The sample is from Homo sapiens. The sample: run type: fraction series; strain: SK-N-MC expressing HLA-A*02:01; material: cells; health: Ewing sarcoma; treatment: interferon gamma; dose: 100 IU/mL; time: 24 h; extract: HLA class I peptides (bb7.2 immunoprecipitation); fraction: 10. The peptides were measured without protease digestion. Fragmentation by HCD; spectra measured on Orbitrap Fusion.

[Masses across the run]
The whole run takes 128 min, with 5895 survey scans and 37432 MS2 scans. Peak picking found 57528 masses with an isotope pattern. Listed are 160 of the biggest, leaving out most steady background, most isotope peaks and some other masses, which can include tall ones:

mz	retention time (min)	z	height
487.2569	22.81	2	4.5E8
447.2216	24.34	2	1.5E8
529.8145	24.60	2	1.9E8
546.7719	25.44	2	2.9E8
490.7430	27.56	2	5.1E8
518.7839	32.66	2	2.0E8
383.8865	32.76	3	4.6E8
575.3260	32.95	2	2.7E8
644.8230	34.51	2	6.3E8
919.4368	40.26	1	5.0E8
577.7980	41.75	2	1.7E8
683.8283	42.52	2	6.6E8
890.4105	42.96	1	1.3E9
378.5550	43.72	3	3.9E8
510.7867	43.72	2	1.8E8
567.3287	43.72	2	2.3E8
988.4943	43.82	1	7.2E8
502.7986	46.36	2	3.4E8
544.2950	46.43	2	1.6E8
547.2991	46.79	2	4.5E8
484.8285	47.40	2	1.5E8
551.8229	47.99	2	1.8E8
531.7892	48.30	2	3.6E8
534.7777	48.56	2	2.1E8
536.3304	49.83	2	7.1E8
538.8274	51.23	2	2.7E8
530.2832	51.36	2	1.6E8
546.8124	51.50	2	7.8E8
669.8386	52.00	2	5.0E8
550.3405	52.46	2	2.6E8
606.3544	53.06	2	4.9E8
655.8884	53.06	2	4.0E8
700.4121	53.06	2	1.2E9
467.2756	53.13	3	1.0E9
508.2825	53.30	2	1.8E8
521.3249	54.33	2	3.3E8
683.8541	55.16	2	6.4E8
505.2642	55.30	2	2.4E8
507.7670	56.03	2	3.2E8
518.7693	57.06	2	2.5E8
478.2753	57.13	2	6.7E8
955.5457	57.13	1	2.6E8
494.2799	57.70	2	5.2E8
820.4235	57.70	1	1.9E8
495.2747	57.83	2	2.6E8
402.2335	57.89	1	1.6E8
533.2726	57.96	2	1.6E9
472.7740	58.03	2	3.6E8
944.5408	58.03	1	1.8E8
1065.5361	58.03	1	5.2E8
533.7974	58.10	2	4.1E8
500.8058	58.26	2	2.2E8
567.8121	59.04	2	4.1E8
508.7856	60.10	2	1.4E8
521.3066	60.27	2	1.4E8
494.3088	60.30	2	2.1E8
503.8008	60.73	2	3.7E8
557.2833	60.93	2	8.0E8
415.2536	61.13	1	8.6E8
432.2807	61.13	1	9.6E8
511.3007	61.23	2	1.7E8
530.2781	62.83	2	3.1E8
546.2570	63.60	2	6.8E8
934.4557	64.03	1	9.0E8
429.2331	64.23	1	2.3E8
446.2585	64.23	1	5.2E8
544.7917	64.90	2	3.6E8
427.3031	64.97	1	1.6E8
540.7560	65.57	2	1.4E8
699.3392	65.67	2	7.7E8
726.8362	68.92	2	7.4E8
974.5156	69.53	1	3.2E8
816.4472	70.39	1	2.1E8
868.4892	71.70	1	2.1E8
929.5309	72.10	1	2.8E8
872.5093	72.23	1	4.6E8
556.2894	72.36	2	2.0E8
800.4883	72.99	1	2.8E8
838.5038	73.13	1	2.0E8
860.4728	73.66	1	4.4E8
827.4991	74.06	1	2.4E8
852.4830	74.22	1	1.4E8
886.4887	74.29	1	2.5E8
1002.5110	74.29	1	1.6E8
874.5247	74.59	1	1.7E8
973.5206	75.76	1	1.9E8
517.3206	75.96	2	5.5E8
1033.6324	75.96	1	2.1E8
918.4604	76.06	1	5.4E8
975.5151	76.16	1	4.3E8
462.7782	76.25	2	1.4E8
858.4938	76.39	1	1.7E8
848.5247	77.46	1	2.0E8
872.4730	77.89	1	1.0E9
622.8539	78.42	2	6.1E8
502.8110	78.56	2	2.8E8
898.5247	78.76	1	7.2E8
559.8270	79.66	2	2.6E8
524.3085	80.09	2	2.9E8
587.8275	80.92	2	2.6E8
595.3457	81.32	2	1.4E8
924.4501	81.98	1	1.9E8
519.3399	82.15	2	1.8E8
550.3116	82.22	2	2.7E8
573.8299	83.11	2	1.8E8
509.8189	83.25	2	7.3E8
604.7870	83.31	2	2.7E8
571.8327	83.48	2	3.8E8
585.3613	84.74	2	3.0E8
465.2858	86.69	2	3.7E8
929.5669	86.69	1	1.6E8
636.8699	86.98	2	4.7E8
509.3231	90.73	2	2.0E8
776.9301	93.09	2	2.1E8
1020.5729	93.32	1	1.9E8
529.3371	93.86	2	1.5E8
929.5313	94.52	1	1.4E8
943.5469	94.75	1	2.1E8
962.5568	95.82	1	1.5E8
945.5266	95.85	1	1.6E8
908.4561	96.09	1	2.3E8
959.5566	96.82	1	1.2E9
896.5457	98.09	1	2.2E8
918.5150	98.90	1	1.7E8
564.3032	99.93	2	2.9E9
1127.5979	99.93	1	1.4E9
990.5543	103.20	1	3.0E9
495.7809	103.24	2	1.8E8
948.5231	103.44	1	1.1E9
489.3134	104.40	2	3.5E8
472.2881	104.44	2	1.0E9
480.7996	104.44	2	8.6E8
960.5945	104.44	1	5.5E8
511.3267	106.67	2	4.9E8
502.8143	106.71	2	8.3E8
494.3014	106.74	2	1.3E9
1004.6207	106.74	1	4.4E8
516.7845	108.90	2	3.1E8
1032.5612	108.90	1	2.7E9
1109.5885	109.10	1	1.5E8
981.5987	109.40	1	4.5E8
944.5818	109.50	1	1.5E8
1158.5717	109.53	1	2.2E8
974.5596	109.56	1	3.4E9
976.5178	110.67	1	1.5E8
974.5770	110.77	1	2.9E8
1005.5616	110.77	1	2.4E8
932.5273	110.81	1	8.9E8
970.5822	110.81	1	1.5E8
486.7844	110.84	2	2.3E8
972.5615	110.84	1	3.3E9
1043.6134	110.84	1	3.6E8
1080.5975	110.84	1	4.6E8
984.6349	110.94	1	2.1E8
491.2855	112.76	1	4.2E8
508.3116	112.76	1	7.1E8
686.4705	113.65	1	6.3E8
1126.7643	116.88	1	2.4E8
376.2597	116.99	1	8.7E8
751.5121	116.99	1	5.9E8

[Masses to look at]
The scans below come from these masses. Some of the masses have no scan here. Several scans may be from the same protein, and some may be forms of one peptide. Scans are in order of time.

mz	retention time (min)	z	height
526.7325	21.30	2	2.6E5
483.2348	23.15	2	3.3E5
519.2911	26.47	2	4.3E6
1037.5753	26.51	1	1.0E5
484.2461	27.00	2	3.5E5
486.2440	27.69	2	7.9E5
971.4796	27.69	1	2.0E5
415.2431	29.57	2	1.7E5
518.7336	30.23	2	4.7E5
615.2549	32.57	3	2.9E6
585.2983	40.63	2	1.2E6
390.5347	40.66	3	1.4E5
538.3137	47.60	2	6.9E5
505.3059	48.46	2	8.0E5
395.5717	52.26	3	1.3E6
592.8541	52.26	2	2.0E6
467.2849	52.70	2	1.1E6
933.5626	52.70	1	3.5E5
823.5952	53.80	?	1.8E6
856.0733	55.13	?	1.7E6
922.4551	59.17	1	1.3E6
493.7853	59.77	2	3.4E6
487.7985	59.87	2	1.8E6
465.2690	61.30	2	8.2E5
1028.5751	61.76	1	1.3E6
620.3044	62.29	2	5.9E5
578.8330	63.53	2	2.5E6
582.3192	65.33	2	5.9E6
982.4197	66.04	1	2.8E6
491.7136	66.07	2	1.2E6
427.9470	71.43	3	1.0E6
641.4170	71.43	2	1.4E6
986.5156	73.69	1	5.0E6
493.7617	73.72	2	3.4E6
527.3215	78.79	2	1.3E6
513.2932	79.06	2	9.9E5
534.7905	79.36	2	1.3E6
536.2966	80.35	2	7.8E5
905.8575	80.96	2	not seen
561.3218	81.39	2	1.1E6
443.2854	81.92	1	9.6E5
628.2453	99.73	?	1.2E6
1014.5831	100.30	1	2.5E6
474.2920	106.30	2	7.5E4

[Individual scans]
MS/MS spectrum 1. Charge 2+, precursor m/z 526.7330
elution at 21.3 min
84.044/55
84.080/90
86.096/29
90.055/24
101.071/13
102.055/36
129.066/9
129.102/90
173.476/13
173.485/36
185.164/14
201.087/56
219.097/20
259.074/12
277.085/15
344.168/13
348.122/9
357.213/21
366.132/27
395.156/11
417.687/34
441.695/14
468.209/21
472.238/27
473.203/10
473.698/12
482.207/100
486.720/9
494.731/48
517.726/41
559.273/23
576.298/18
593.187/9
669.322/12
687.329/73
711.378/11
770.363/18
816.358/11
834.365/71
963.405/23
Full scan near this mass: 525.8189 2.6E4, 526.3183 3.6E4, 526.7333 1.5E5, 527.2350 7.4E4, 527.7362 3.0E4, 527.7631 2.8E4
Labelled peaks: y1 at 90.055; y2 at 219.097; y3 at 366.132; b3 at 357.213; b4 at 472.238; b5 at 559.273; b6 at 687.329; b6(2+) at 344.168; b7 at 834.365; b7(2+) at 417.687; b8 at 963.405; b8(2+) at 482.207; y2-H2O at 201.087; y3-H2O at 348.122; b6-H2O at 669.322; b7-CH4SO at 770.363; b7-H2O at 816.358; b8-H2O(2+) at 473.203; b8-NH3(2+) at 473.698; parent-CH4SO(2+) at 494.731; parent-H2O(2+) at 517.726; internal-M(+15.99)E-H2O at 259.074; internal-M(+15.99)E at 277.085; immonium E-H2O at 84.044; immonium K-NH3 at 84.080; immonium L/I at 86.096; immonium Q at 101.071; immonium E at 102.055
Possible identities: {"KLDDSQM(+15.99)EA": 0.99}
Protein: NFX1-type zinc finger-containing protein 1 (ZNFX1, Q9P2E3)

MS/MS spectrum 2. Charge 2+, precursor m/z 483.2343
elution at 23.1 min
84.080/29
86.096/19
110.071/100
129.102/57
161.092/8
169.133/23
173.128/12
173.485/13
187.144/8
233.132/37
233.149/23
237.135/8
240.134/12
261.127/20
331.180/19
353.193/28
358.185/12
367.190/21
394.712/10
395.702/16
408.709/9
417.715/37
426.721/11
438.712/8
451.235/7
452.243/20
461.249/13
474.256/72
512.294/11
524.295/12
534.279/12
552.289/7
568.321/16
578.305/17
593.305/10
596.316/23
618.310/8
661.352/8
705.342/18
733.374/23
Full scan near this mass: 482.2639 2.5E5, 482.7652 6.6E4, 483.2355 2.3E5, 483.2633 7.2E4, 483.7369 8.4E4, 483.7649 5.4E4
Labelled peaks: y2 at 161.092; y6 at 618.310; y7 at 705.342; b2 at 261.127; b8(2+) at 438.712; a2 at 233.132; parent-CH4SO(2+) at 451.235; immonium K-NH3 at 84.080; immonium L/I at 86.096
Possible identities: {"M(+15.99)LSAEEKAA": 0.90}
Protein: Hemoglobin fetal subunit beta (P02081, Bos taurus) (or a close relative), a common contaminant

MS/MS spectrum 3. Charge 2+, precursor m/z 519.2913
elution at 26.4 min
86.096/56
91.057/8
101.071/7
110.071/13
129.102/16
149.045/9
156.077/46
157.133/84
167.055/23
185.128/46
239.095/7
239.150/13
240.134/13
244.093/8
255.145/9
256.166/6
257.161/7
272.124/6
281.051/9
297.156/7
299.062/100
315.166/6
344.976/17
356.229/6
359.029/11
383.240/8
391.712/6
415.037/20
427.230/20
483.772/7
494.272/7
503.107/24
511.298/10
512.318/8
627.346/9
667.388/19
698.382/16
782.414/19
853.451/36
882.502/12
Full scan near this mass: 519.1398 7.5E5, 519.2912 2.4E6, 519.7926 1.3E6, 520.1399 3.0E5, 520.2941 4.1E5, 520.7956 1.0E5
Labelled peaks: y1 at 156.077; y2 at 255.145; y3 at 383.240; y4 at 511.298; y6 at 667.388; y7 at 782.414; y7(2+) at 391.712; y8 at 853.451; y8(2+) at 427.230; y9(2+) at 483.772; b2 at 185.128; b3 at 256.166; b9 at 882.502; y4-NH3 at 494.272; a2 at 157.133; internal-ADG at 244.093; internal-QK at 257.161; internal-DGV at 272.124; internal-VQK at 356.229; immonium L/I at 86.096; immonium Q at 101.071; immonium H at 110.071
Possible identities: {"ALADGVQKVH": 0.99}
Protein: Apolipoprotein L1 (APOL1, O14791)

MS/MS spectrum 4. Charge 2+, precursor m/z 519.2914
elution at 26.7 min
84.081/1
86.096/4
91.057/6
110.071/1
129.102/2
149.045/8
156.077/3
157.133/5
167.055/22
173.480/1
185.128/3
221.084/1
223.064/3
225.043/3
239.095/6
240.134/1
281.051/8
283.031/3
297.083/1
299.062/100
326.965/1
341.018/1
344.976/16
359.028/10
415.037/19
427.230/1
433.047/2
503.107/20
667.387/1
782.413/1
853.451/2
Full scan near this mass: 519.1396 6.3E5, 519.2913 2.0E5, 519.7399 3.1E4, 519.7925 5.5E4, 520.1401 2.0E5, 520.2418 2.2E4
The same precursor as scan 3 and at about the same time. Recurring here: that scan's b2, y1, y6, y7, y8 and y8(2+).
Labelled peaks: y1 at 156.077; y6 at 667.387; y7 at 782.413; y8 at 853.451; y8(2+) at 427.230; b2 at 185.128; a2 at 157.133; immonium K-NH3 at 84.081; immonium L/I at 86.096; immonium H at 110.071
Possible identities: {"ALADGVQKVH": 0.90}
Protein: Apolipoprotein L1 (APOL1, O14791)

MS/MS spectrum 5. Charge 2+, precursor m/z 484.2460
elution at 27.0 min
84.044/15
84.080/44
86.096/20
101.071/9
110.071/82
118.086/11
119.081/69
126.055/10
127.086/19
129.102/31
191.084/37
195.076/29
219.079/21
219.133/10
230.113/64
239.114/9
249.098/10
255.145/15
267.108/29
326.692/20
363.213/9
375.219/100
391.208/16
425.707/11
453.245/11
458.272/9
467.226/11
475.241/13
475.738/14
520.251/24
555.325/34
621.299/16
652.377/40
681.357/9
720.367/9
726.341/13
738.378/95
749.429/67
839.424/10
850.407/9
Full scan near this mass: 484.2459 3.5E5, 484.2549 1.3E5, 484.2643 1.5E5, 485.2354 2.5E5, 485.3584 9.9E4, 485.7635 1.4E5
Labelled peaks: y1 at 118.086; y2 at 219.133; y6 at 681.357; y7 at 738.378; b2 at 230.113; b8 at 850.407; b8(2+) at 425.707; y4-H2O at 467.226; y7-H2O at 720.367; parent-H2O(2+) at 475.241; internal-GPVH at 391.208; immonium E-H2O at 84.044; immonium Q at 101.071; immonium H at 110.071
Possible identities: {"TQGPVHETV": 0.98}
Protein: Receptor-type tyrosine-protein phosphatase kappa (PTPRK, Q15262)
Further peaks fit a co-eluting peptide: M(+15.99)APPPPRSV [z=2] - b2 at 219.079; y4 at 458.272; y5 at 555.325; y6 at 652.377; y7 at 749.429

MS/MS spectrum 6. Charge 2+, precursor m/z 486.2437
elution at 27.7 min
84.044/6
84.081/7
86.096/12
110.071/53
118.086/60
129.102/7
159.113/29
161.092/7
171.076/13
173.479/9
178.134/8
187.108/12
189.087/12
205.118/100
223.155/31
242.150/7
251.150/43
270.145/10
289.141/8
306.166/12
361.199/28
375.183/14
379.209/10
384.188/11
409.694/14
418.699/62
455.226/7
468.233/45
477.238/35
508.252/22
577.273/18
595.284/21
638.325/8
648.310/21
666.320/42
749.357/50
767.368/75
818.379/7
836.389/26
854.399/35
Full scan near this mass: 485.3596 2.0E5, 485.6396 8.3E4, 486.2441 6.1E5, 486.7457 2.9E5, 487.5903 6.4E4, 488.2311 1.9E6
Labelled peaks: y1 at 118.086; y2 at 205.118; y3 at 306.166; b2 at 251.150; b3 at 379.209; b4 at 508.252; b5 at 595.284; b6 at 666.320; b7 at 767.368; b7(2+) at 384.188; b8 at 854.399; y2-H2O at 187.108; b3-H2O at 361.199; b5-H2O at 577.273; b5-H2O(2+) at 289.141; b6-H2O at 648.310; b7-H2O at 749.357; b7-H2O(2+) at 375.183; b8-H2O at 836.389; b8-H2O(2+) at 418.699; a2 at 223.155; a6 at 638.325; parent-H2O(2+) at 477.238; internal-TS-CO at 161.092; internal-TS-H2O at 171.076; internal-TS at 189.087; internal-LQ at 242.150; immonium E-H2O at 84.044; immonium L/I at 86.096; immonium H at 110.071
Possible identities: {"HLQESATSV": 0.99}
Protein: Aftiphilin (AFTPH, Q6ULP2)

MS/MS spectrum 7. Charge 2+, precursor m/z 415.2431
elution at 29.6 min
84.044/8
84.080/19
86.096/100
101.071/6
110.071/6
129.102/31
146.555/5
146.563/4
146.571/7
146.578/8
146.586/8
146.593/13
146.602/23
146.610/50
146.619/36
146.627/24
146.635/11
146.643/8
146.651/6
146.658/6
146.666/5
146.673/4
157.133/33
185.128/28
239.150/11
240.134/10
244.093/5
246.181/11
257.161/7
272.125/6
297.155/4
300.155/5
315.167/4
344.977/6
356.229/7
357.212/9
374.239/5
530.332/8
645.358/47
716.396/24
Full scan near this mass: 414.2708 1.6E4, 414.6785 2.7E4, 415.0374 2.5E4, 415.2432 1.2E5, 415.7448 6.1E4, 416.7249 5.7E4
Labelled peaks: y2 at 246.181; y3 at 374.239; y5 at 530.332; y6 at 645.358; y7 at 716.396; b2 at 185.128; b3 at 300.155; y3-H2O at 356.229; y3-NH3 at 357.212; a2 at 157.133; internal-ADG at 244.093; internal-QK at 257.161; internal-DGV at 272.125; immonium Q-NH3 at 84.044; immonium K-NH3 at 84.080; immonium L/I at 86.096; immonium Q at 101.071
Possible identities: {"LADGVQKV": 0.99}
Protein: Apolipoprotein L1 (APOL1, O14791)

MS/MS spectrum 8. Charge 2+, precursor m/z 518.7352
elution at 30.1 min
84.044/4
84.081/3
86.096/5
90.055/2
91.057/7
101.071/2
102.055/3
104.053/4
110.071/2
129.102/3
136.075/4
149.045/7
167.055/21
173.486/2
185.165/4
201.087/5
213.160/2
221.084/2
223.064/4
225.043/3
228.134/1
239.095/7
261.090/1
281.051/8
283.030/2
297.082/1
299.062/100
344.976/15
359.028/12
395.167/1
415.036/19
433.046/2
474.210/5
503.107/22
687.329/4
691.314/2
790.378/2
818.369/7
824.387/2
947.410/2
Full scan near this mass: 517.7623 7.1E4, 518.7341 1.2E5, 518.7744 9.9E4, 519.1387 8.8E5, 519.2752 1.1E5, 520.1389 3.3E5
Compared with scan 1, this peptide measures about 16.00 Da lighter. Shared peaks include scan 1's b6 and y1. Moved by the same mass, divided by the ion's charge: scan 1's b7 to 818.369, b8 to 947.410, b8(2+) to 474.210.
Labelled peaks: y1 at 90.055; b6 at 687.329; b7 at 818.369; b8 at 947.410; b8(2+) at 474.210; y2-H2O at 201.087; a7 at 790.378; immonium E-H2O at 84.044; immonium K-NH3 at 84.081; immonium L/I at 86.096; immonium Q at 101.071; immonium E at 102.055; immonium M at 104.053
Possible identities: {"KLDDSQMEA": 0.90}
Protein: NFX1-type zinc finger-containing protein 1 (ZNFX1, Q9P2E3)

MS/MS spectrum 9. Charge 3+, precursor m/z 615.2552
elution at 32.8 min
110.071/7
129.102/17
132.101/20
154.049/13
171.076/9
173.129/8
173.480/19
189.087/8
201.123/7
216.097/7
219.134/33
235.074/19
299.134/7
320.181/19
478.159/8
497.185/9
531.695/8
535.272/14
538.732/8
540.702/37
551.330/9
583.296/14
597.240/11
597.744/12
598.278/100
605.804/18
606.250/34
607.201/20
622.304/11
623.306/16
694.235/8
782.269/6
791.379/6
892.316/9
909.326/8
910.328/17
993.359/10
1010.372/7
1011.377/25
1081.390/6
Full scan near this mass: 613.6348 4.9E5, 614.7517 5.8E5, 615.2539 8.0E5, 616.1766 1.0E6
Labelled peaks: none made
Possible identities: not identified

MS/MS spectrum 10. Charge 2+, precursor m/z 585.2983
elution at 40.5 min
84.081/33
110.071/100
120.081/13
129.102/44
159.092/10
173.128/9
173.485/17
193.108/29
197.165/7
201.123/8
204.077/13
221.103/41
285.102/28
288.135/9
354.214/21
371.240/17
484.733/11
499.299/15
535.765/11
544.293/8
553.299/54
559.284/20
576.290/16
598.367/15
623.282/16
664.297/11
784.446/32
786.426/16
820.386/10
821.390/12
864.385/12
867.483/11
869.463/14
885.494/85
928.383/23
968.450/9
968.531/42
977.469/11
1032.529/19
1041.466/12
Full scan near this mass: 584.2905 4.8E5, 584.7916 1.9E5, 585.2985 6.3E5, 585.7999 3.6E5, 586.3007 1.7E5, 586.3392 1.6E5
Labelled peaks: y3 at 371.240; y4 at 499.299; y5 at 598.367; y6 at 784.446; y7 at 885.494; y8 at 1032.529; b2 at 285.102; y3-NH3 at 354.214; y7-H2O at 867.483; y8-CH4SO at 968.531; b2-CH4SO at 221.103; parent-CH4SO(2+) at 553.299; parent-H2O(2+) at 576.290; internal-TW at 288.135; immonium H at 110.071; immonium W at 159.092
Possible identities: {"HM(+15.99)TWVQPRV": 0.99}
Protein: 26S proteasome non-ATPase regulatory subunit 13 (PSMD13, Q9UNM6)

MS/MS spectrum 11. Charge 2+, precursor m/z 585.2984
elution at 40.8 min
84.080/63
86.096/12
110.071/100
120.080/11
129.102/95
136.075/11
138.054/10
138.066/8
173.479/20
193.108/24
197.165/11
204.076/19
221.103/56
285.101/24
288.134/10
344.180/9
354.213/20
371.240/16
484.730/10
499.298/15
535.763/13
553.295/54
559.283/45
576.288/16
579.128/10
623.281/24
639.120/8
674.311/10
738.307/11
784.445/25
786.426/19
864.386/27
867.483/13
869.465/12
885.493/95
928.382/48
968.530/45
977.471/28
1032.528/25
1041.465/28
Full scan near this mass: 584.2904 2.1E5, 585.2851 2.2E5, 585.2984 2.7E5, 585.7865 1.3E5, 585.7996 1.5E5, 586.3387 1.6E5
The same precursor as scan 10 and at about the same time. The peaks in common include that scan's b2, y3, y4, y6, y7 and y8.
Labelled peaks: y3 at 371.240; y4 at 499.298; y6 at 784.445; y7 at 885.493; y8 at 1032.528; b2 at 285.101; y3-NH3 at 354.213; y7-H2O at 867.483; y8-CH4SO at 968.530; b2-CH4SO at 221.103; parent-CH4SO(2+) at 553.295; parent-H2O(2+) at 576.288; immonium H at 110.071
Possible identities: {"HM(+15.99)TWVQPRV": 0.99}
Protein: 26S proteasome non-ATPase regulatory subunit 13 (PSMD13, Q9UNM6)

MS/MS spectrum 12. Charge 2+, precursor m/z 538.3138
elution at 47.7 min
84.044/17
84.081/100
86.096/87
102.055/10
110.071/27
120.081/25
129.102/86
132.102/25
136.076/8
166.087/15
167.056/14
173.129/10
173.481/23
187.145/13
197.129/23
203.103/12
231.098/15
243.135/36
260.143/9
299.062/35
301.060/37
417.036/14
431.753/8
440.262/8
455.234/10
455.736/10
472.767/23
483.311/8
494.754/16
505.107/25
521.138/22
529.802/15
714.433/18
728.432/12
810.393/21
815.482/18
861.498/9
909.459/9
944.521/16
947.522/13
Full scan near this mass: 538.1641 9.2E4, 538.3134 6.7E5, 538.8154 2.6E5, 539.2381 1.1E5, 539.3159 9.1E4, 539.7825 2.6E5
Labelled peaks: y1 at 132.102; y8 at 947.522; b2 at 260.143; b6 at 714.433; b7 at 815.482; b8 at 944.521; b8(2+) at 472.767; y2-H2O at 243.135; b4-H2O at 483.311; parent-NH3(2+) at 529.802; immonium E-H2O at 84.044; immonium K-NH3 at 84.081; immonium L/I at 86.096; immonium E at 102.055
Possible identities: {"KMKINVTEI": 0.99}
Protein: N-myc-interactor (NMI, Q13287)

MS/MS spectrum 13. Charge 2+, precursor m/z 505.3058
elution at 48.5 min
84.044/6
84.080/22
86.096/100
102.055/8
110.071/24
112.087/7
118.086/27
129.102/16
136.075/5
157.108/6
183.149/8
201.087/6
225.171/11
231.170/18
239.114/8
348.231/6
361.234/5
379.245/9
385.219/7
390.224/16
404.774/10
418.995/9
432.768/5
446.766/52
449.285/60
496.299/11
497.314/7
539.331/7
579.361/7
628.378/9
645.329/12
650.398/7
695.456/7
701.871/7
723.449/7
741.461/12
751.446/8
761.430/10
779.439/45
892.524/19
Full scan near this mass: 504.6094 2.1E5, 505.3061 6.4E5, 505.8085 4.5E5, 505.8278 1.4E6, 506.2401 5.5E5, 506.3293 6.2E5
Labelled peaks: y1 at 118.086; y2 at 231.170; b3 at 379.245; b5 at 579.361; b6 at 650.398; b7 at 779.439; b7(2+) at 390.224; b8 at 892.524; b8(2+) at 446.766; b3-H2O at 361.234; b7-H2O at 761.430; a7 at 751.446; parent-H2O(2+) at 496.299; internal-AE at 201.087; internal-HT at 239.114; immonium E-H2O at 84.044; immonium K-NH3 at 84.080; immonium L/I at 86.096; immonium E at 102.055; immonium H at 110.071
Possible identities: {"KIHTVAELV": 0.99}
Protein: Zinc finger and SCAN domain-containing protein 9 (ZSCAN9, O15535)

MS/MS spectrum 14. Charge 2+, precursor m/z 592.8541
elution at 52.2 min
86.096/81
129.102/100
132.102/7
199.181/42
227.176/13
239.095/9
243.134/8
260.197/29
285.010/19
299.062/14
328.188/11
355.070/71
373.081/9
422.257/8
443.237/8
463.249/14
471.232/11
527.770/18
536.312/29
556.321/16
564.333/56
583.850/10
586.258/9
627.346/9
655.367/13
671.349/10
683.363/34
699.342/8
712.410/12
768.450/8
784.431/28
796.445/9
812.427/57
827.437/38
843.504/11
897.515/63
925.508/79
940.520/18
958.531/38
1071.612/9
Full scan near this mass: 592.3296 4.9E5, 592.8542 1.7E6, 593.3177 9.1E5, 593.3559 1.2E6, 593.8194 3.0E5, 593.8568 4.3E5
Labelled peaks: y1 at 132.102; y2 at 260.197; y7 at 843.504; y7(2+) at 422.257; y8 at 958.531; y9 at 1071.612; y9(2+) at 536.312; b2 at 227.176; b5 at 627.346; b7 at 812.427; b8 at 925.508; y8-H2O at 940.520; a2 at 199.181; a7 at 784.431; a8 at 897.515; parent-H2O(2+) at 583.850; internal-ERGQ at 471.232; immonium L/I at 86.096
Possible identities: {"LLDERGQIKL": 0.99}
Protein: Dual specificity mitogen-activated protein kinase kinase 7 (MAP2K7, O14733)

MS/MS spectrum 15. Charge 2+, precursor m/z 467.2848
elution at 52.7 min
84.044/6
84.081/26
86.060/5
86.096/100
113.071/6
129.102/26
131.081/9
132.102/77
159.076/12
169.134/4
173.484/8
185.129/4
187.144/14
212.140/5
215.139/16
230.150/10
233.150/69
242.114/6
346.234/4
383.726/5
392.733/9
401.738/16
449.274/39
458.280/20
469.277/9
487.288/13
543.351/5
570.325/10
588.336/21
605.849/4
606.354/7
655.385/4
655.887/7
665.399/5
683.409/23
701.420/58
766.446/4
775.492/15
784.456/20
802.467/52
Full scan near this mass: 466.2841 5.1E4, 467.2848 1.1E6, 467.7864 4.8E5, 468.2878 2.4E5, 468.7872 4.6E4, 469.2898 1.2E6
Labelled peaks: y1 at 132.102; y2 at 233.150; y3 at 346.234; y7 at 775.492; b2 at 159.076; b5 at 487.288; b6 at 588.336; b7 at 701.420; b8 at 802.467; b8(2+) at 401.738; y2-H2O at 215.139; b3-H2O at 242.114; b5-H2O at 469.277; b6-H2O at 570.325; b7-H2O at 683.409; b8-H2O at 784.456; b8-H2O(2+) at 392.733; a2 at 131.081; parent-H2O(2+) at 458.280; internal-TK-H2O at 212.140; internal-TK at 230.150; immonium K-NH3 at 84.081; immonium L/I at 86.096
Possible identities: {"GTTKVTITL": 0.99}
Protein: Cadherin-11 (CDH11, P55287)

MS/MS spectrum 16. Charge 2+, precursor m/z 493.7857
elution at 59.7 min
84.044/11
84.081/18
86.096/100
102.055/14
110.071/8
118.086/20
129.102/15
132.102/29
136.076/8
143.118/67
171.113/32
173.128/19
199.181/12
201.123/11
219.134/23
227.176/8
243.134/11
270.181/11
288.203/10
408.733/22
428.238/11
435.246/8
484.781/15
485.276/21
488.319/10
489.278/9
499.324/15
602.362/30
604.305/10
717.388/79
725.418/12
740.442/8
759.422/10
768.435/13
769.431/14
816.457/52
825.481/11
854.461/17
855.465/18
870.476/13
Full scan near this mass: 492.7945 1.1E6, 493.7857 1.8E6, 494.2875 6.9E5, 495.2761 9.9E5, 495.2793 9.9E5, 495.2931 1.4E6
Labelled peaks: y1 at 132.102; y2 at 288.203; y4 at 488.319; y5 at 602.362; y6 at 717.388; y7 at 816.457; y7(2+) at 408.733; b2 at 171.113; b3 at 270.181; b8 at 855.465; b8(2+) at 428.238; a2 at 143.118; parent-H2O(2+) at 484.781; parent-NH3(2+) at 485.276; internal-TV-CO at 173.128; internal-TV at 201.123; immonium L/I at 86.096
Possible identities: {"GLVDNTVRI": 0.98}
Protein: Splicing factor 3B subunit 3 (SF3B3, Q15393)

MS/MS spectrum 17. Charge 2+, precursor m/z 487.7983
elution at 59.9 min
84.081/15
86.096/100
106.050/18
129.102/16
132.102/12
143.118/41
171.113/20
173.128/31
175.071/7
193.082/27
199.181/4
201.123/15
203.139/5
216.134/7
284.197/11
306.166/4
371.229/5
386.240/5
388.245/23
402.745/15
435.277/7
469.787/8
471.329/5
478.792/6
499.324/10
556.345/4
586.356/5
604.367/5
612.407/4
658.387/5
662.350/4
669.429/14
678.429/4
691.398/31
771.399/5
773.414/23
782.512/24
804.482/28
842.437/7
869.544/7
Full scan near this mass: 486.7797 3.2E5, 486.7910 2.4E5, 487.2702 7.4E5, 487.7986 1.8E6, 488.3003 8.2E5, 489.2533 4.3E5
Labelled peaks: y1 at 106.050; y2 at 193.082; y3 at 306.166; y6 at 604.367; y7 at 691.398; y8 at 804.482; y8(2+) at 402.745; b2 at 171.113; b3 at 284.197; b4 at 371.229; b5 at 499.324; b6 at 556.345; b7 at 669.429; b8 at 782.512; b9 at 869.544; b9(2+) at 435.277; y2-H2O at 175.071; y6-H2O at 586.356; a2 at 143.118; a5 at 471.329; parent-H2O(2+) at 478.792; internal-IS-CO at 173.128; internal-IS at 201.123; internal-SK at 216.134; internal-ISKG at 386.240; immonium K-NH3 at 84.081; immonium L/I at 86.096
Possible identities: {"GLISKGILSS": 0.99}
Protein: OCIA domain-containing protein 1 (OCIAD1, Q9NX40)

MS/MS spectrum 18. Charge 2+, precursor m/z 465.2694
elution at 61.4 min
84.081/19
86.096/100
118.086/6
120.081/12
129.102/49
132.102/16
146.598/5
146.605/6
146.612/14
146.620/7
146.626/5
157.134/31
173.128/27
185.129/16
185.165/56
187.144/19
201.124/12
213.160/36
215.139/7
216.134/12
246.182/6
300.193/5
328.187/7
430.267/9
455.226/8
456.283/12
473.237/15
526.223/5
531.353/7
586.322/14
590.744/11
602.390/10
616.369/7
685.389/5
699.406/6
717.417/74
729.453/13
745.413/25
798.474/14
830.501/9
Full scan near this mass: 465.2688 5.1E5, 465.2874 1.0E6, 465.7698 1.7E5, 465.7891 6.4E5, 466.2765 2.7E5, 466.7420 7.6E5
Labelled peaks: y1 at 118.086; y2 at 246.182; y6 at 616.369; y7 at 745.413; b2 at 185.129; y3-NH3 at 300.193; a2 at 157.134; immonium K-NH3 at 84.081; immonium L/I at 86.096
Possible identities: {"ALEDALAKV": 0.99}
Protein: Conserved oligomeric Golgi complex subunit 8 (COG8, Q96MW5)
Further peaks fit a co-eluting peptide: VLDASKALL [z=2] - y1 at 132.102; b2 at 213.160; b3 at 328.187; y5 at 531.353; y6 at 602.390; b7 at 685.389; y7 at 717.417; b8 at 798.474; y8 at 830.501

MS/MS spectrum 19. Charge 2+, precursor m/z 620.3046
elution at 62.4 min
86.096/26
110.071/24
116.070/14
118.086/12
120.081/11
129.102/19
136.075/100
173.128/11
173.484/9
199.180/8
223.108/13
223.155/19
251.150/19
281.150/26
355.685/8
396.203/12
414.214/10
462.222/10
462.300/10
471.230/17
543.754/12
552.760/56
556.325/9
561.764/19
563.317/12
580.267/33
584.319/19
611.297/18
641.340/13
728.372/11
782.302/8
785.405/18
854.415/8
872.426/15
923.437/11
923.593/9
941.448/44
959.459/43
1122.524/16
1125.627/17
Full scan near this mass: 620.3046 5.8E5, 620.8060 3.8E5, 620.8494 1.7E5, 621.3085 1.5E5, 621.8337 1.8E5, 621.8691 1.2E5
Labelled peaks: y1 at 118.086; y2 at 281.150; b2 at 251.150; b3 at 414.214; b4 at 471.230; b5 at 584.319; b6 at 641.340; b7 at 728.372; b9 at 872.426; b10 at 959.459; b11 at 1122.524; b11(2+) at 561.764; b3-H2O at 396.203; b7-H2O(2+) at 355.685; b9-H2O at 854.415; b10-H2O at 941.448; b11-H2O(2+) at 552.760; a2 at 223.155; a5 at 556.325; parent-H2O(2+) at 611.297; immonium L/I at 86.096; immonium H at 110.071; immonium Y at 136.075
Possible identities: {"HLYGLGSGSSYV": 0.99}
Protein: CCR4-NOT transcription complex subunit 7 (CNOT7, Q9UIV1)

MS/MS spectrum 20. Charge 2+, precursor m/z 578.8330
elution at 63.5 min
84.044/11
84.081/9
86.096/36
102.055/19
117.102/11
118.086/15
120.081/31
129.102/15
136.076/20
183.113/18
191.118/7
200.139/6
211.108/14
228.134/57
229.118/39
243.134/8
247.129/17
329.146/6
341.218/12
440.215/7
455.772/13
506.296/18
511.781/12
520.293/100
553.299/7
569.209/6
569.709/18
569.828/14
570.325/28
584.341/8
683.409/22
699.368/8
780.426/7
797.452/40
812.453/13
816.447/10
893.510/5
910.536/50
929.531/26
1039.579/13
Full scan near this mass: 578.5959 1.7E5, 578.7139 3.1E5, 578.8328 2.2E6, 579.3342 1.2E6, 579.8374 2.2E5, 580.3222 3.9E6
Labelled peaks: y1 at 118.086; y2 at 247.129; y7 at 816.447; y8 at 929.531; b2 at 228.134; b3 at 341.218; b5 at 584.341; b6 at 683.409; b7 at 797.452; b8 at 910.536; b8(2+) at 455.772; b9 at 1039.579; b9(2+) at 520.293; y2-H2O at 229.118; b2-NH3 at 211.108; b7-NH3 at 780.426; b8-NH3 at 893.510; b9-NH3(2+) at 511.781; a2 at 200.139; parent-H2O(2+) at 569.828; parent-NH3(2+) at 570.325; internal-LE at 243.134; internal-DVN at 329.146; immonium E-H2O at 84.044; immonium K-NH3 at 84.081; immonium L/I at 86.096; immonium E at 102.055
Possible identities: {"VQIKDVNLEV": 0.99}
Protein: N-myc-interactor (NMI, Q13287)

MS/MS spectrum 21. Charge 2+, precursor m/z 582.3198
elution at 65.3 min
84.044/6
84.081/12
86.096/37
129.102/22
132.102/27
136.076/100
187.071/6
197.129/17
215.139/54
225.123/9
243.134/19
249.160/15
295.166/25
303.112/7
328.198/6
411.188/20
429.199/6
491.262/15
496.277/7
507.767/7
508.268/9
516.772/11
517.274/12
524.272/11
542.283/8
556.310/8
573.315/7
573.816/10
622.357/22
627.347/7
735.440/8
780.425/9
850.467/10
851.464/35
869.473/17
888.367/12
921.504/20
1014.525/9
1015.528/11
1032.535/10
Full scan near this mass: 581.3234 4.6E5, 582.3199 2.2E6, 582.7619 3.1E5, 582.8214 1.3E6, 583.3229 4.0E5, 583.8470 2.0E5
Labelled peaks: y1 at 132.102; y2 at 295.166; y5 at 622.357; y6 at 735.440; y7 at 850.467; y8 at 921.504; b2 at 243.134; b4 at 429.199; b5 at 542.283; b8 at 869.473; b9 at 1032.535; b9(2+) at 516.772; b2-H2O at 225.123; b4-H2O at 411.188; b5-H2O at 524.272; b7-H2O at 780.425; b8-H2O at 851.464; b9-H2O at 1014.525; b9-H2O(2+) at 507.767; a2 at 215.139; parent-H2O(2+) at 573.315; internal-AD at 187.071; internal-KQA at 328.198; internal-KQAY at 491.262; immonium E-H2O at 84.044; immonium K-NH3 at 84.081; immonium L/I at 86.096; immonium Y at 136.076; b9-H2O(2+) M+1 at 508.268; b9(2+) M+1 at 517.274; b9-H2O M+1 at 1015.528
Possible identities: {"ELADIKQAYL": 0.99}
Protein: DnaJ homolog subfamily C member 9 (DNAJC9, Q8WXX5)

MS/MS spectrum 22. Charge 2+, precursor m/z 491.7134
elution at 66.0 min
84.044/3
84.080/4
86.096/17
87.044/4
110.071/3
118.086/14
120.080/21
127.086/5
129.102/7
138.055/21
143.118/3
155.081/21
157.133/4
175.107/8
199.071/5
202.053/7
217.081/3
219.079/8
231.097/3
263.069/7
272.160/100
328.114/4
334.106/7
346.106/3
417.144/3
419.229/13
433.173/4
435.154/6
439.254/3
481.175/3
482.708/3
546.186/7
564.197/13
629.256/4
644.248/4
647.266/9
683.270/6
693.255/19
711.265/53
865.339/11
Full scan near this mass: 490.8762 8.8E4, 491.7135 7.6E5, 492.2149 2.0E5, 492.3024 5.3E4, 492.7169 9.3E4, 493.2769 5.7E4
Labelled peaks: y1 at 118.086; y2 at 175.107; y3 at 272.160; y4 at 419.229; b2 at 219.079; b3 at 334.106; b4 at 435.154; b5 at 564.197; b6 at 711.265; b8 at 865.339; b2-CH4SO at 155.081; b4-H2O at 417.144; b5-H2O at 546.186; b6-CH4SO at 647.266; b6-H2O at 693.255; a6 at 683.270; parent-H2O(2+) at 482.708; internal-DT-H2O at 199.071; internal-DT at 217.081; internal-TE at 231.097; internal-M(+15.99)D at 263.069; immonium E-H2O at 84.044; immonium F at 120.080
Possible identities: {"AM(+15.99)DTEFPGV": 0.99}
Protein: CCR4-NOT transcription complex subunit 7 (CNOT7, Q9UIV1) (or a close relative)

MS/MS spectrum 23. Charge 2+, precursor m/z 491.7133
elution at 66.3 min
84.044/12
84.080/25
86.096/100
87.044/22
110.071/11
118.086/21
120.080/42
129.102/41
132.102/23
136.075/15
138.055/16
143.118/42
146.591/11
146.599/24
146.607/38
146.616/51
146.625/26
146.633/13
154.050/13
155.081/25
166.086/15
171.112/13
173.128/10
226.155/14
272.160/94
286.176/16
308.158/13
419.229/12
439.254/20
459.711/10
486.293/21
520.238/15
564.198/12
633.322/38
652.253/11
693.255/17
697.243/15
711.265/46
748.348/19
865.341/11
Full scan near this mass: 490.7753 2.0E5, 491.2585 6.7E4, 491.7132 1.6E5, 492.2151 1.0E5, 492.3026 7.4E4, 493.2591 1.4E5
The same precursor as scan 22 and at about the same time. Shared peaks include scan 22's b5, b6, b8, y1, y3 and y4.
Labelled peaks: y1 at 118.086; y3 at 272.160; y4 at 419.229; b5 at 564.198; b6 at 711.265; b8 at 865.341; b2-CH4SO at 155.081; b6-H2O at 693.255; parent-CH4SO(2+) at 459.711; immonium E-H2O at 84.044; immonium F at 120.080
Possible identities: {"AM(+15.99)DTEFPGV": 0.90}
Protein: CCR4-NOT transcription complex subunit 7 (CNOT7, Q9UIV1) (or a close relative)

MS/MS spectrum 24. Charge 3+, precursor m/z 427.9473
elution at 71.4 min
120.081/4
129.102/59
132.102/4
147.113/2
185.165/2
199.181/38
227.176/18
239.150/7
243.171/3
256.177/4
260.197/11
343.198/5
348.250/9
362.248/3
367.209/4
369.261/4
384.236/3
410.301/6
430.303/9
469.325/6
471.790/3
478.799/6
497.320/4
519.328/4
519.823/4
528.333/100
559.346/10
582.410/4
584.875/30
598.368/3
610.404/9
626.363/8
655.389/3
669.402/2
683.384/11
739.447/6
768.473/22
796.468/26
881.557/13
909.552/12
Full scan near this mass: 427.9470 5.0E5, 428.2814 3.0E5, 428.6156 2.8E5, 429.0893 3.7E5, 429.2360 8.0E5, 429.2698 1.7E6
Labelled peaks: y1 at 132.102; y2 at 260.197; y4 at 430.303; y5 at 559.346; y8(2+) at 478.799; y9(2+) at 528.333; y10(2+) at 584.875; b2 at 227.176; b5 at 610.404; b6(2+) at 362.248; b8 at 909.552; y2-NH3 at 243.171; y9-H2O(2+) at 519.328; y9-NH3(2+) at 519.823; a2 at 199.181; a5 at 582.410; a8 at 881.557; internal-VR at 256.177; internal-LVR at 369.261; internal-VRQ at 384.236; internal-LVRQ at 497.320
Possible identities: {"LLVRQIEGLKL": 0.99}
Protein: Lon protease homolog 2, peroxisomal (LONP2, Q86WA8)

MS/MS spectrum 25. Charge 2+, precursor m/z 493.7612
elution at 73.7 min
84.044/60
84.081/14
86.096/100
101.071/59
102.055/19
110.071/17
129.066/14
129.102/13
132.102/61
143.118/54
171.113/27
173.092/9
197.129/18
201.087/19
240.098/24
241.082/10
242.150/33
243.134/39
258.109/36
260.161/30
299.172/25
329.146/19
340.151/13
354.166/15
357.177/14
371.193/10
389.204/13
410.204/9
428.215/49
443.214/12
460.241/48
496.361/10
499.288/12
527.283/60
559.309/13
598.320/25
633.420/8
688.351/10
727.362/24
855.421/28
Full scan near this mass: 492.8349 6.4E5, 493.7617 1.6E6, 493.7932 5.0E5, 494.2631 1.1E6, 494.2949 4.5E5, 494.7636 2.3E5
Labelled peaks: y1 at 132.102; y2 at 260.161; y3 at 389.204; y4 at 460.241; y5 at 559.309; y6 at 688.351; b2 at 171.113; b3 at 299.172; b4 at 428.215; b5 at 527.283; b6 at 598.320; b7 at 727.362; b8 at 855.421; y2-H2O at 242.150; y2-NH3 at 243.134; y3-H2O at 371.193; y4-NH3 at 443.214; b4-H2O at 410.204; a2 at 143.118; a5 at 499.288; internal-AE-CO at 173.092; internal-AE at 201.087; internal-QE-H2O at 240.098; internal-QE at 258.109; internal-AEQ at 329.146; internal-QEV at 357.177; immonium E-H2O at 84.044; immonium L/I at 86.096; immonium Q at 101.071; immonium E at 102.055
Possible identities: {"GLQEVAEQL": 0.99}
Protein: CCR4-NOT transcription complex subunit 7 (CNOT7, Q9UIV1)

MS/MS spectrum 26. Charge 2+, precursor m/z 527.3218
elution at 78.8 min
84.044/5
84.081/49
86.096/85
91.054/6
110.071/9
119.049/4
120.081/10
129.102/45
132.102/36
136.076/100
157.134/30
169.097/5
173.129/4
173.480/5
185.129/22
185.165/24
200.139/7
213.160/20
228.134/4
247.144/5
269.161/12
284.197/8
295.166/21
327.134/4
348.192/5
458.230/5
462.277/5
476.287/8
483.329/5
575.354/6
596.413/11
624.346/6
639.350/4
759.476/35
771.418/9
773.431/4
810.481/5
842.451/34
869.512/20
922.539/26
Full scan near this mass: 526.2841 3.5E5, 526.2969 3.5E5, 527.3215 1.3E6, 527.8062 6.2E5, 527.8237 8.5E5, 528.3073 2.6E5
Labelled peaks: y1 at 132.102; y2 at 295.166; y3 at 458.230; y7 at 869.512; b2 at 185.129; b3 at 284.197; b5 at 483.329; b6 at 596.413; b7 at 759.476; b8 at 922.539; a2 at 157.134; internal-IV-CO at 185.165; internal-KA at 200.139; internal-IV at 213.160; internal-YY at 327.134; internal-ALY at 348.192; internal-KALY at 476.287; immonium K-NH3 at 84.081; immonium L/I at 86.096; immonium Y at 136.076
Possible identities: {"AIVKALYYL": 0.99}
Protein: Dual specificity mitogen-activated protein kinase kinase 7 (MAP2K7, O14733)

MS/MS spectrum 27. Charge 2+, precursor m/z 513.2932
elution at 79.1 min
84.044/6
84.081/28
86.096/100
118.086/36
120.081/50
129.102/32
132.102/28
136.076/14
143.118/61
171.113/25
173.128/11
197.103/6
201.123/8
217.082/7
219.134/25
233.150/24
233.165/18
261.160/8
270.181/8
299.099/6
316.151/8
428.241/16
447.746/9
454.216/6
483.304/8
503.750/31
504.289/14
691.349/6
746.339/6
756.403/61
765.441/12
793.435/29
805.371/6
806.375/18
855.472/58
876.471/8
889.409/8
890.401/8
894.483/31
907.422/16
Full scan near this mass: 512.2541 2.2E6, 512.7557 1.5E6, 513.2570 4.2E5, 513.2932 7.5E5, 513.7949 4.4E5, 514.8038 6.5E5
Labelled peaks: y1 at 132.102; y2 at 233.150; y6 at 756.403; y7 at 855.472; y7(2+) at 428.241; b2 at 171.113; b3 at 270.181; b5 at 483.304; b7 at 793.435; b8 at 894.483; b8(2+) at 447.746; b8-H2O at 876.471; a2 at 143.118; a7 at 765.441; parent-H2O(2+) at 504.289; immonium L/I at 86.096; immonium F at 120.081; immonium Y at 136.076
Possible identities: {"GLVGRYFTI": 0.98}
Protein: Protocadherin gamma-C3 (PCDHGC3, Q9UN70)

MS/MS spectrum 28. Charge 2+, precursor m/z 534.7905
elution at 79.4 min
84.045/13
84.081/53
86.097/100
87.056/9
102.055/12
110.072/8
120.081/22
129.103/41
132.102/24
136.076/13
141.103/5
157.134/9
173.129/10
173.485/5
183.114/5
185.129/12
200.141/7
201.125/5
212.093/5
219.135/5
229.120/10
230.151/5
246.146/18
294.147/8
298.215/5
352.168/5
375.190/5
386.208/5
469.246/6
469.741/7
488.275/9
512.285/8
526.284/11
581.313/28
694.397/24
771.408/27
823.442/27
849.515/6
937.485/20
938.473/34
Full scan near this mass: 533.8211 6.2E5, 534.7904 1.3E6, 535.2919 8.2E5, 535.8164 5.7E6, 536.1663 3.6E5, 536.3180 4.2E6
Labelled peaks: y1 at 132.102; y2 at 246.146; y3 at 375.190; y4 at 488.275; b2 at 230.151; b5 at 581.313; b6 at 694.397; b7 at 823.442; b8 at 937.485; b8(2+) at 469.246; y2-NH3 at 229.120; parent-NH3(2+) at 526.284; internal-FGF at 352.168; immonium E-H2O at 84.045; immonium K-NH3 at 84.081; immonium L/I at 86.097; immonium N at 87.056; immonium E at 102.055; immonium F at 120.081
Possible identities: {"KTFGFIENL": 0.99}
Protein: Zinc finger protein 865 (ZNF865, P0CJ78)

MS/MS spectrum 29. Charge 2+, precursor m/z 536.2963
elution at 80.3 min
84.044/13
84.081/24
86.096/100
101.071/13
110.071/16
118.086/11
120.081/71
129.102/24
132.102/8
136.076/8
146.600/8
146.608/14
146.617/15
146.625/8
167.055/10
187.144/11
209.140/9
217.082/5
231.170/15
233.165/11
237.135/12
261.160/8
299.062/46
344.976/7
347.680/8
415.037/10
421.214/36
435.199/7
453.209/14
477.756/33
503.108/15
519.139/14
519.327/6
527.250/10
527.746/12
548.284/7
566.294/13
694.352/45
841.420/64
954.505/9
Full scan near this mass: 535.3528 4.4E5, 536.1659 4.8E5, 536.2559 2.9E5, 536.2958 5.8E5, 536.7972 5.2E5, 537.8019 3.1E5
Labelled peaks: y1 at 118.086; y2 at 231.170; b2 at 237.135; b4 at 453.209; b5 at 566.294; b6 at 694.352; b6(2+) at 347.680; b7 at 841.420; b7(2+) at 421.214; b8 at 954.505; b8(2+) at 477.756; b4-H2O at 435.199; b5-H2O at 548.284; a2 at 209.140; internal-DT at 217.082; internal-FL-CO at 233.165; internal-FL at 261.160; immonium Q-NH3 at 84.044; immonium L/I at 86.096; immonium Q at 101.071; immonium H at 110.071; immonium F at 120.081
Possible identities: {"HVDTIQFLV": 0.99}
Protein: Ankyrin repeat domain-containing protein 46 (ANKRD46, Q86W74)

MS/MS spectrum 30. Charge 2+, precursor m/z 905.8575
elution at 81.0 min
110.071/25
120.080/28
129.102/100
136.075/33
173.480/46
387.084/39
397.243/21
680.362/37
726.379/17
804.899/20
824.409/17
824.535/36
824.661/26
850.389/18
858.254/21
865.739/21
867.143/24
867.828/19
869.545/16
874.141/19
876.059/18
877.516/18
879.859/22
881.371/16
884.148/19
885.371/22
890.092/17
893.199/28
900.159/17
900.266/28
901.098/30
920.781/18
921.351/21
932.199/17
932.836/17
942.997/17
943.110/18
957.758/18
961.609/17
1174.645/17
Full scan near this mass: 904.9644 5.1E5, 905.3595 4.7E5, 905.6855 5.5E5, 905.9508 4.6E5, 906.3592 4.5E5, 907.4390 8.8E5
Labelled peaks: none made
Possible identities: none found

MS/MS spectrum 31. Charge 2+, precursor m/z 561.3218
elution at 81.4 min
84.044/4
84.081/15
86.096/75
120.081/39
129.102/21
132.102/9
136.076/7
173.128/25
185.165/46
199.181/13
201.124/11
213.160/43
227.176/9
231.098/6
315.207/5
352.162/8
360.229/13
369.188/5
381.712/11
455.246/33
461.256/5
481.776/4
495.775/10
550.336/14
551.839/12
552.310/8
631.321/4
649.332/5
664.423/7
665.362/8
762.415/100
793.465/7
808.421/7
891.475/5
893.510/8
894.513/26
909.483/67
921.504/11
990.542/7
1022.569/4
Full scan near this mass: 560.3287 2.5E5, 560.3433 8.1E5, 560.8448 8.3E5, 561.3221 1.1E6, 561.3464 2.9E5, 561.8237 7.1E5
Labelled peaks: y1 at 132.102; y4 at 550.336; y5 at 665.362; y6 at 762.415; y6(2+) at 381.712; y7 at 909.483; y7(2+) at 455.246; y8 at 1022.569; b2 at 213.160; b3 at 360.229; b7 at 891.475; b8 at 990.542; b8(2+) at 495.775; a2 at 185.165; internal-PDR at 369.188; internal-PDRYV at 631.321; immonium L/I at 86.096; immonium F at 120.081; immonium Y at 136.076
Possible identities: {"VLFPDRYVL": 0.99}
Protein: Tether containing UBX domain for GLUT4 (ASPSCR1, Q9BZE9)

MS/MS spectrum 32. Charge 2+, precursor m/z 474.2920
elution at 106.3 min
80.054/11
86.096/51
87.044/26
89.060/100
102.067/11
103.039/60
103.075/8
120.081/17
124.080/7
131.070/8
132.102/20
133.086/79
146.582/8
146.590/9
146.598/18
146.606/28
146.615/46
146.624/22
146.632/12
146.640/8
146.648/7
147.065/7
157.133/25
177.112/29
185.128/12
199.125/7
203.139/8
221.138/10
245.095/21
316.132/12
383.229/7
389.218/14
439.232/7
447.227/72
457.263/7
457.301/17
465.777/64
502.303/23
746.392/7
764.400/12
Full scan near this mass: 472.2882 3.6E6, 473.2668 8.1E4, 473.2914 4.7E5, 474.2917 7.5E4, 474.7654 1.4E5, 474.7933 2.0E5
Labelled peaks: none made
Possible identities: no peptide assigned

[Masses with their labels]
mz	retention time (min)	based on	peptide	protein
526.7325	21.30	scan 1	KLDDSQM(+15.99)EA	ZNFX1
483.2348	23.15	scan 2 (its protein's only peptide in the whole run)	M(+15.99)LSAEEKAA	Hemoglobin fetal subunit beta (P02081) of Bos taurus (or a close relative), a contaminant (rests on one peptide)
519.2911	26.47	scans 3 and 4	ALADGVQKVH	APOL1
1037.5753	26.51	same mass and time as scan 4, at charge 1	ALADGVQKVH	APOL1
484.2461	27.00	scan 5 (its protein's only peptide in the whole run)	TQGPVHETV	PTPRK (rests on one peptide)
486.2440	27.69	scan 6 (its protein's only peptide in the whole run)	HLQESATSV	AFTPH (rests on one peptide)
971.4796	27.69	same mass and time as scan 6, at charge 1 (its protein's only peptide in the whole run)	HLQESATSV	AFTPH (rests on one peptide)
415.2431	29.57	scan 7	LADGVQKV	APOL1
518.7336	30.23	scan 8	KLDDSQMEA	ZNFX1
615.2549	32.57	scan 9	unknown	-
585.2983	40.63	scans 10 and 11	HM(+15.99)TWVQPRV	PSMD13
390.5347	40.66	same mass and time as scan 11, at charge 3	HM(+15.99)TWVQPRV	PSMD13
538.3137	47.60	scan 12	KMKINVTEI	NMI
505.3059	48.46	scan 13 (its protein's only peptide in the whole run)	KIHTVAELV	ZSCAN9 (rests on one peptide)
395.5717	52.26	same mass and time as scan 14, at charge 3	LLDERGQIKL	MAP2K7
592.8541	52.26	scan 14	LLDERGQIKL	MAP2K7
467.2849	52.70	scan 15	GTTKVTITL	CDH11
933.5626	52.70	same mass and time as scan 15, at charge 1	GTTKVTITL	CDH11
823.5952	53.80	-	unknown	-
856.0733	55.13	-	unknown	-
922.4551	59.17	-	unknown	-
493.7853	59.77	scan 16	GLVDNTVRI	SF3B3
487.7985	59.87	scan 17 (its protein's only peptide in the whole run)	GLISKGILSS	OCIAD1 (rests on one peptide)
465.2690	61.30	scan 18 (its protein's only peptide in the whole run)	ALEDALAKV	COG8 (rests on one peptide)
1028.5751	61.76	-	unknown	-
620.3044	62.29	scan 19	HLYGLGSGSSYV	CNOT7
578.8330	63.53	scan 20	VQIKDVNLEV	NMI
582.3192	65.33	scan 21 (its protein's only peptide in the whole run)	ELADIKQAYL	DNAJC9 (rests on one peptide)
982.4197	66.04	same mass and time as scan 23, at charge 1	AM(+15.99)DTEFPGV	CNOT7 (or a close relative)
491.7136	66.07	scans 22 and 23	AM(+15.99)DTEFPGV	CNOT7 (or a close relative)
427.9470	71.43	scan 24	LLVRQIEGLKL	LONP2
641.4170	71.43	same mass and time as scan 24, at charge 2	LLVRQIEGLKL	LONP2
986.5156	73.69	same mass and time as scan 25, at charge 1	GLQEVAEQL	CNOT7
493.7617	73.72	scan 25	GLQEVAEQL	CNOT7
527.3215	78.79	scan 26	AIVKALYYL	MAP2K7
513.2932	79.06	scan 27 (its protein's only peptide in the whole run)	GLVGRYFTI	PCDHGC3 (rests on one peptide)
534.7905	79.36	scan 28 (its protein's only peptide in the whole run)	KTFGFIENL	ZNF865 (rests on one peptide)
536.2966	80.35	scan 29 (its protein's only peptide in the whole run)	HVDTIQFLV	ANKRD46 (rests on one peptide)
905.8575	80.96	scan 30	unknown	-
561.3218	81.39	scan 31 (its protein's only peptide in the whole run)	VLFPDRYVL	ASPSCR1 (rests on one peptide)
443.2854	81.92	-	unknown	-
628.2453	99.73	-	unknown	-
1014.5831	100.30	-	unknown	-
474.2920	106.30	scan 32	unknown	-

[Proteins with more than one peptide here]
- Scans 3, 4 and 7: 2 peptides of Apolipoprotein L1 (APOL1, O14791). These scans cover residues 160-169 of its 398 residues.
- Scans 12 and 20: 2 peptides of N-myc-interactor (NMI, Q13287). These scans cover residues 126-135 and 156-164 of its 307 residues.
- Scans 14 and 26: 2 peptides of Dual specificity mitogen-activated protein kinase kinase 7 (MAP2K7, O14733). These scans cover residues 225-233 and 250-259 of its 419 residues.
- Scans 19, 22, 23 and 25: 3 peptides of CCR4-NOT transcription complex subunit 7 (CNOT7, Q9UIV1). These scans cover residues 38-46, 208-216 and 258-269 of its 285 residues. 1 of the peptides could also come from a close relative.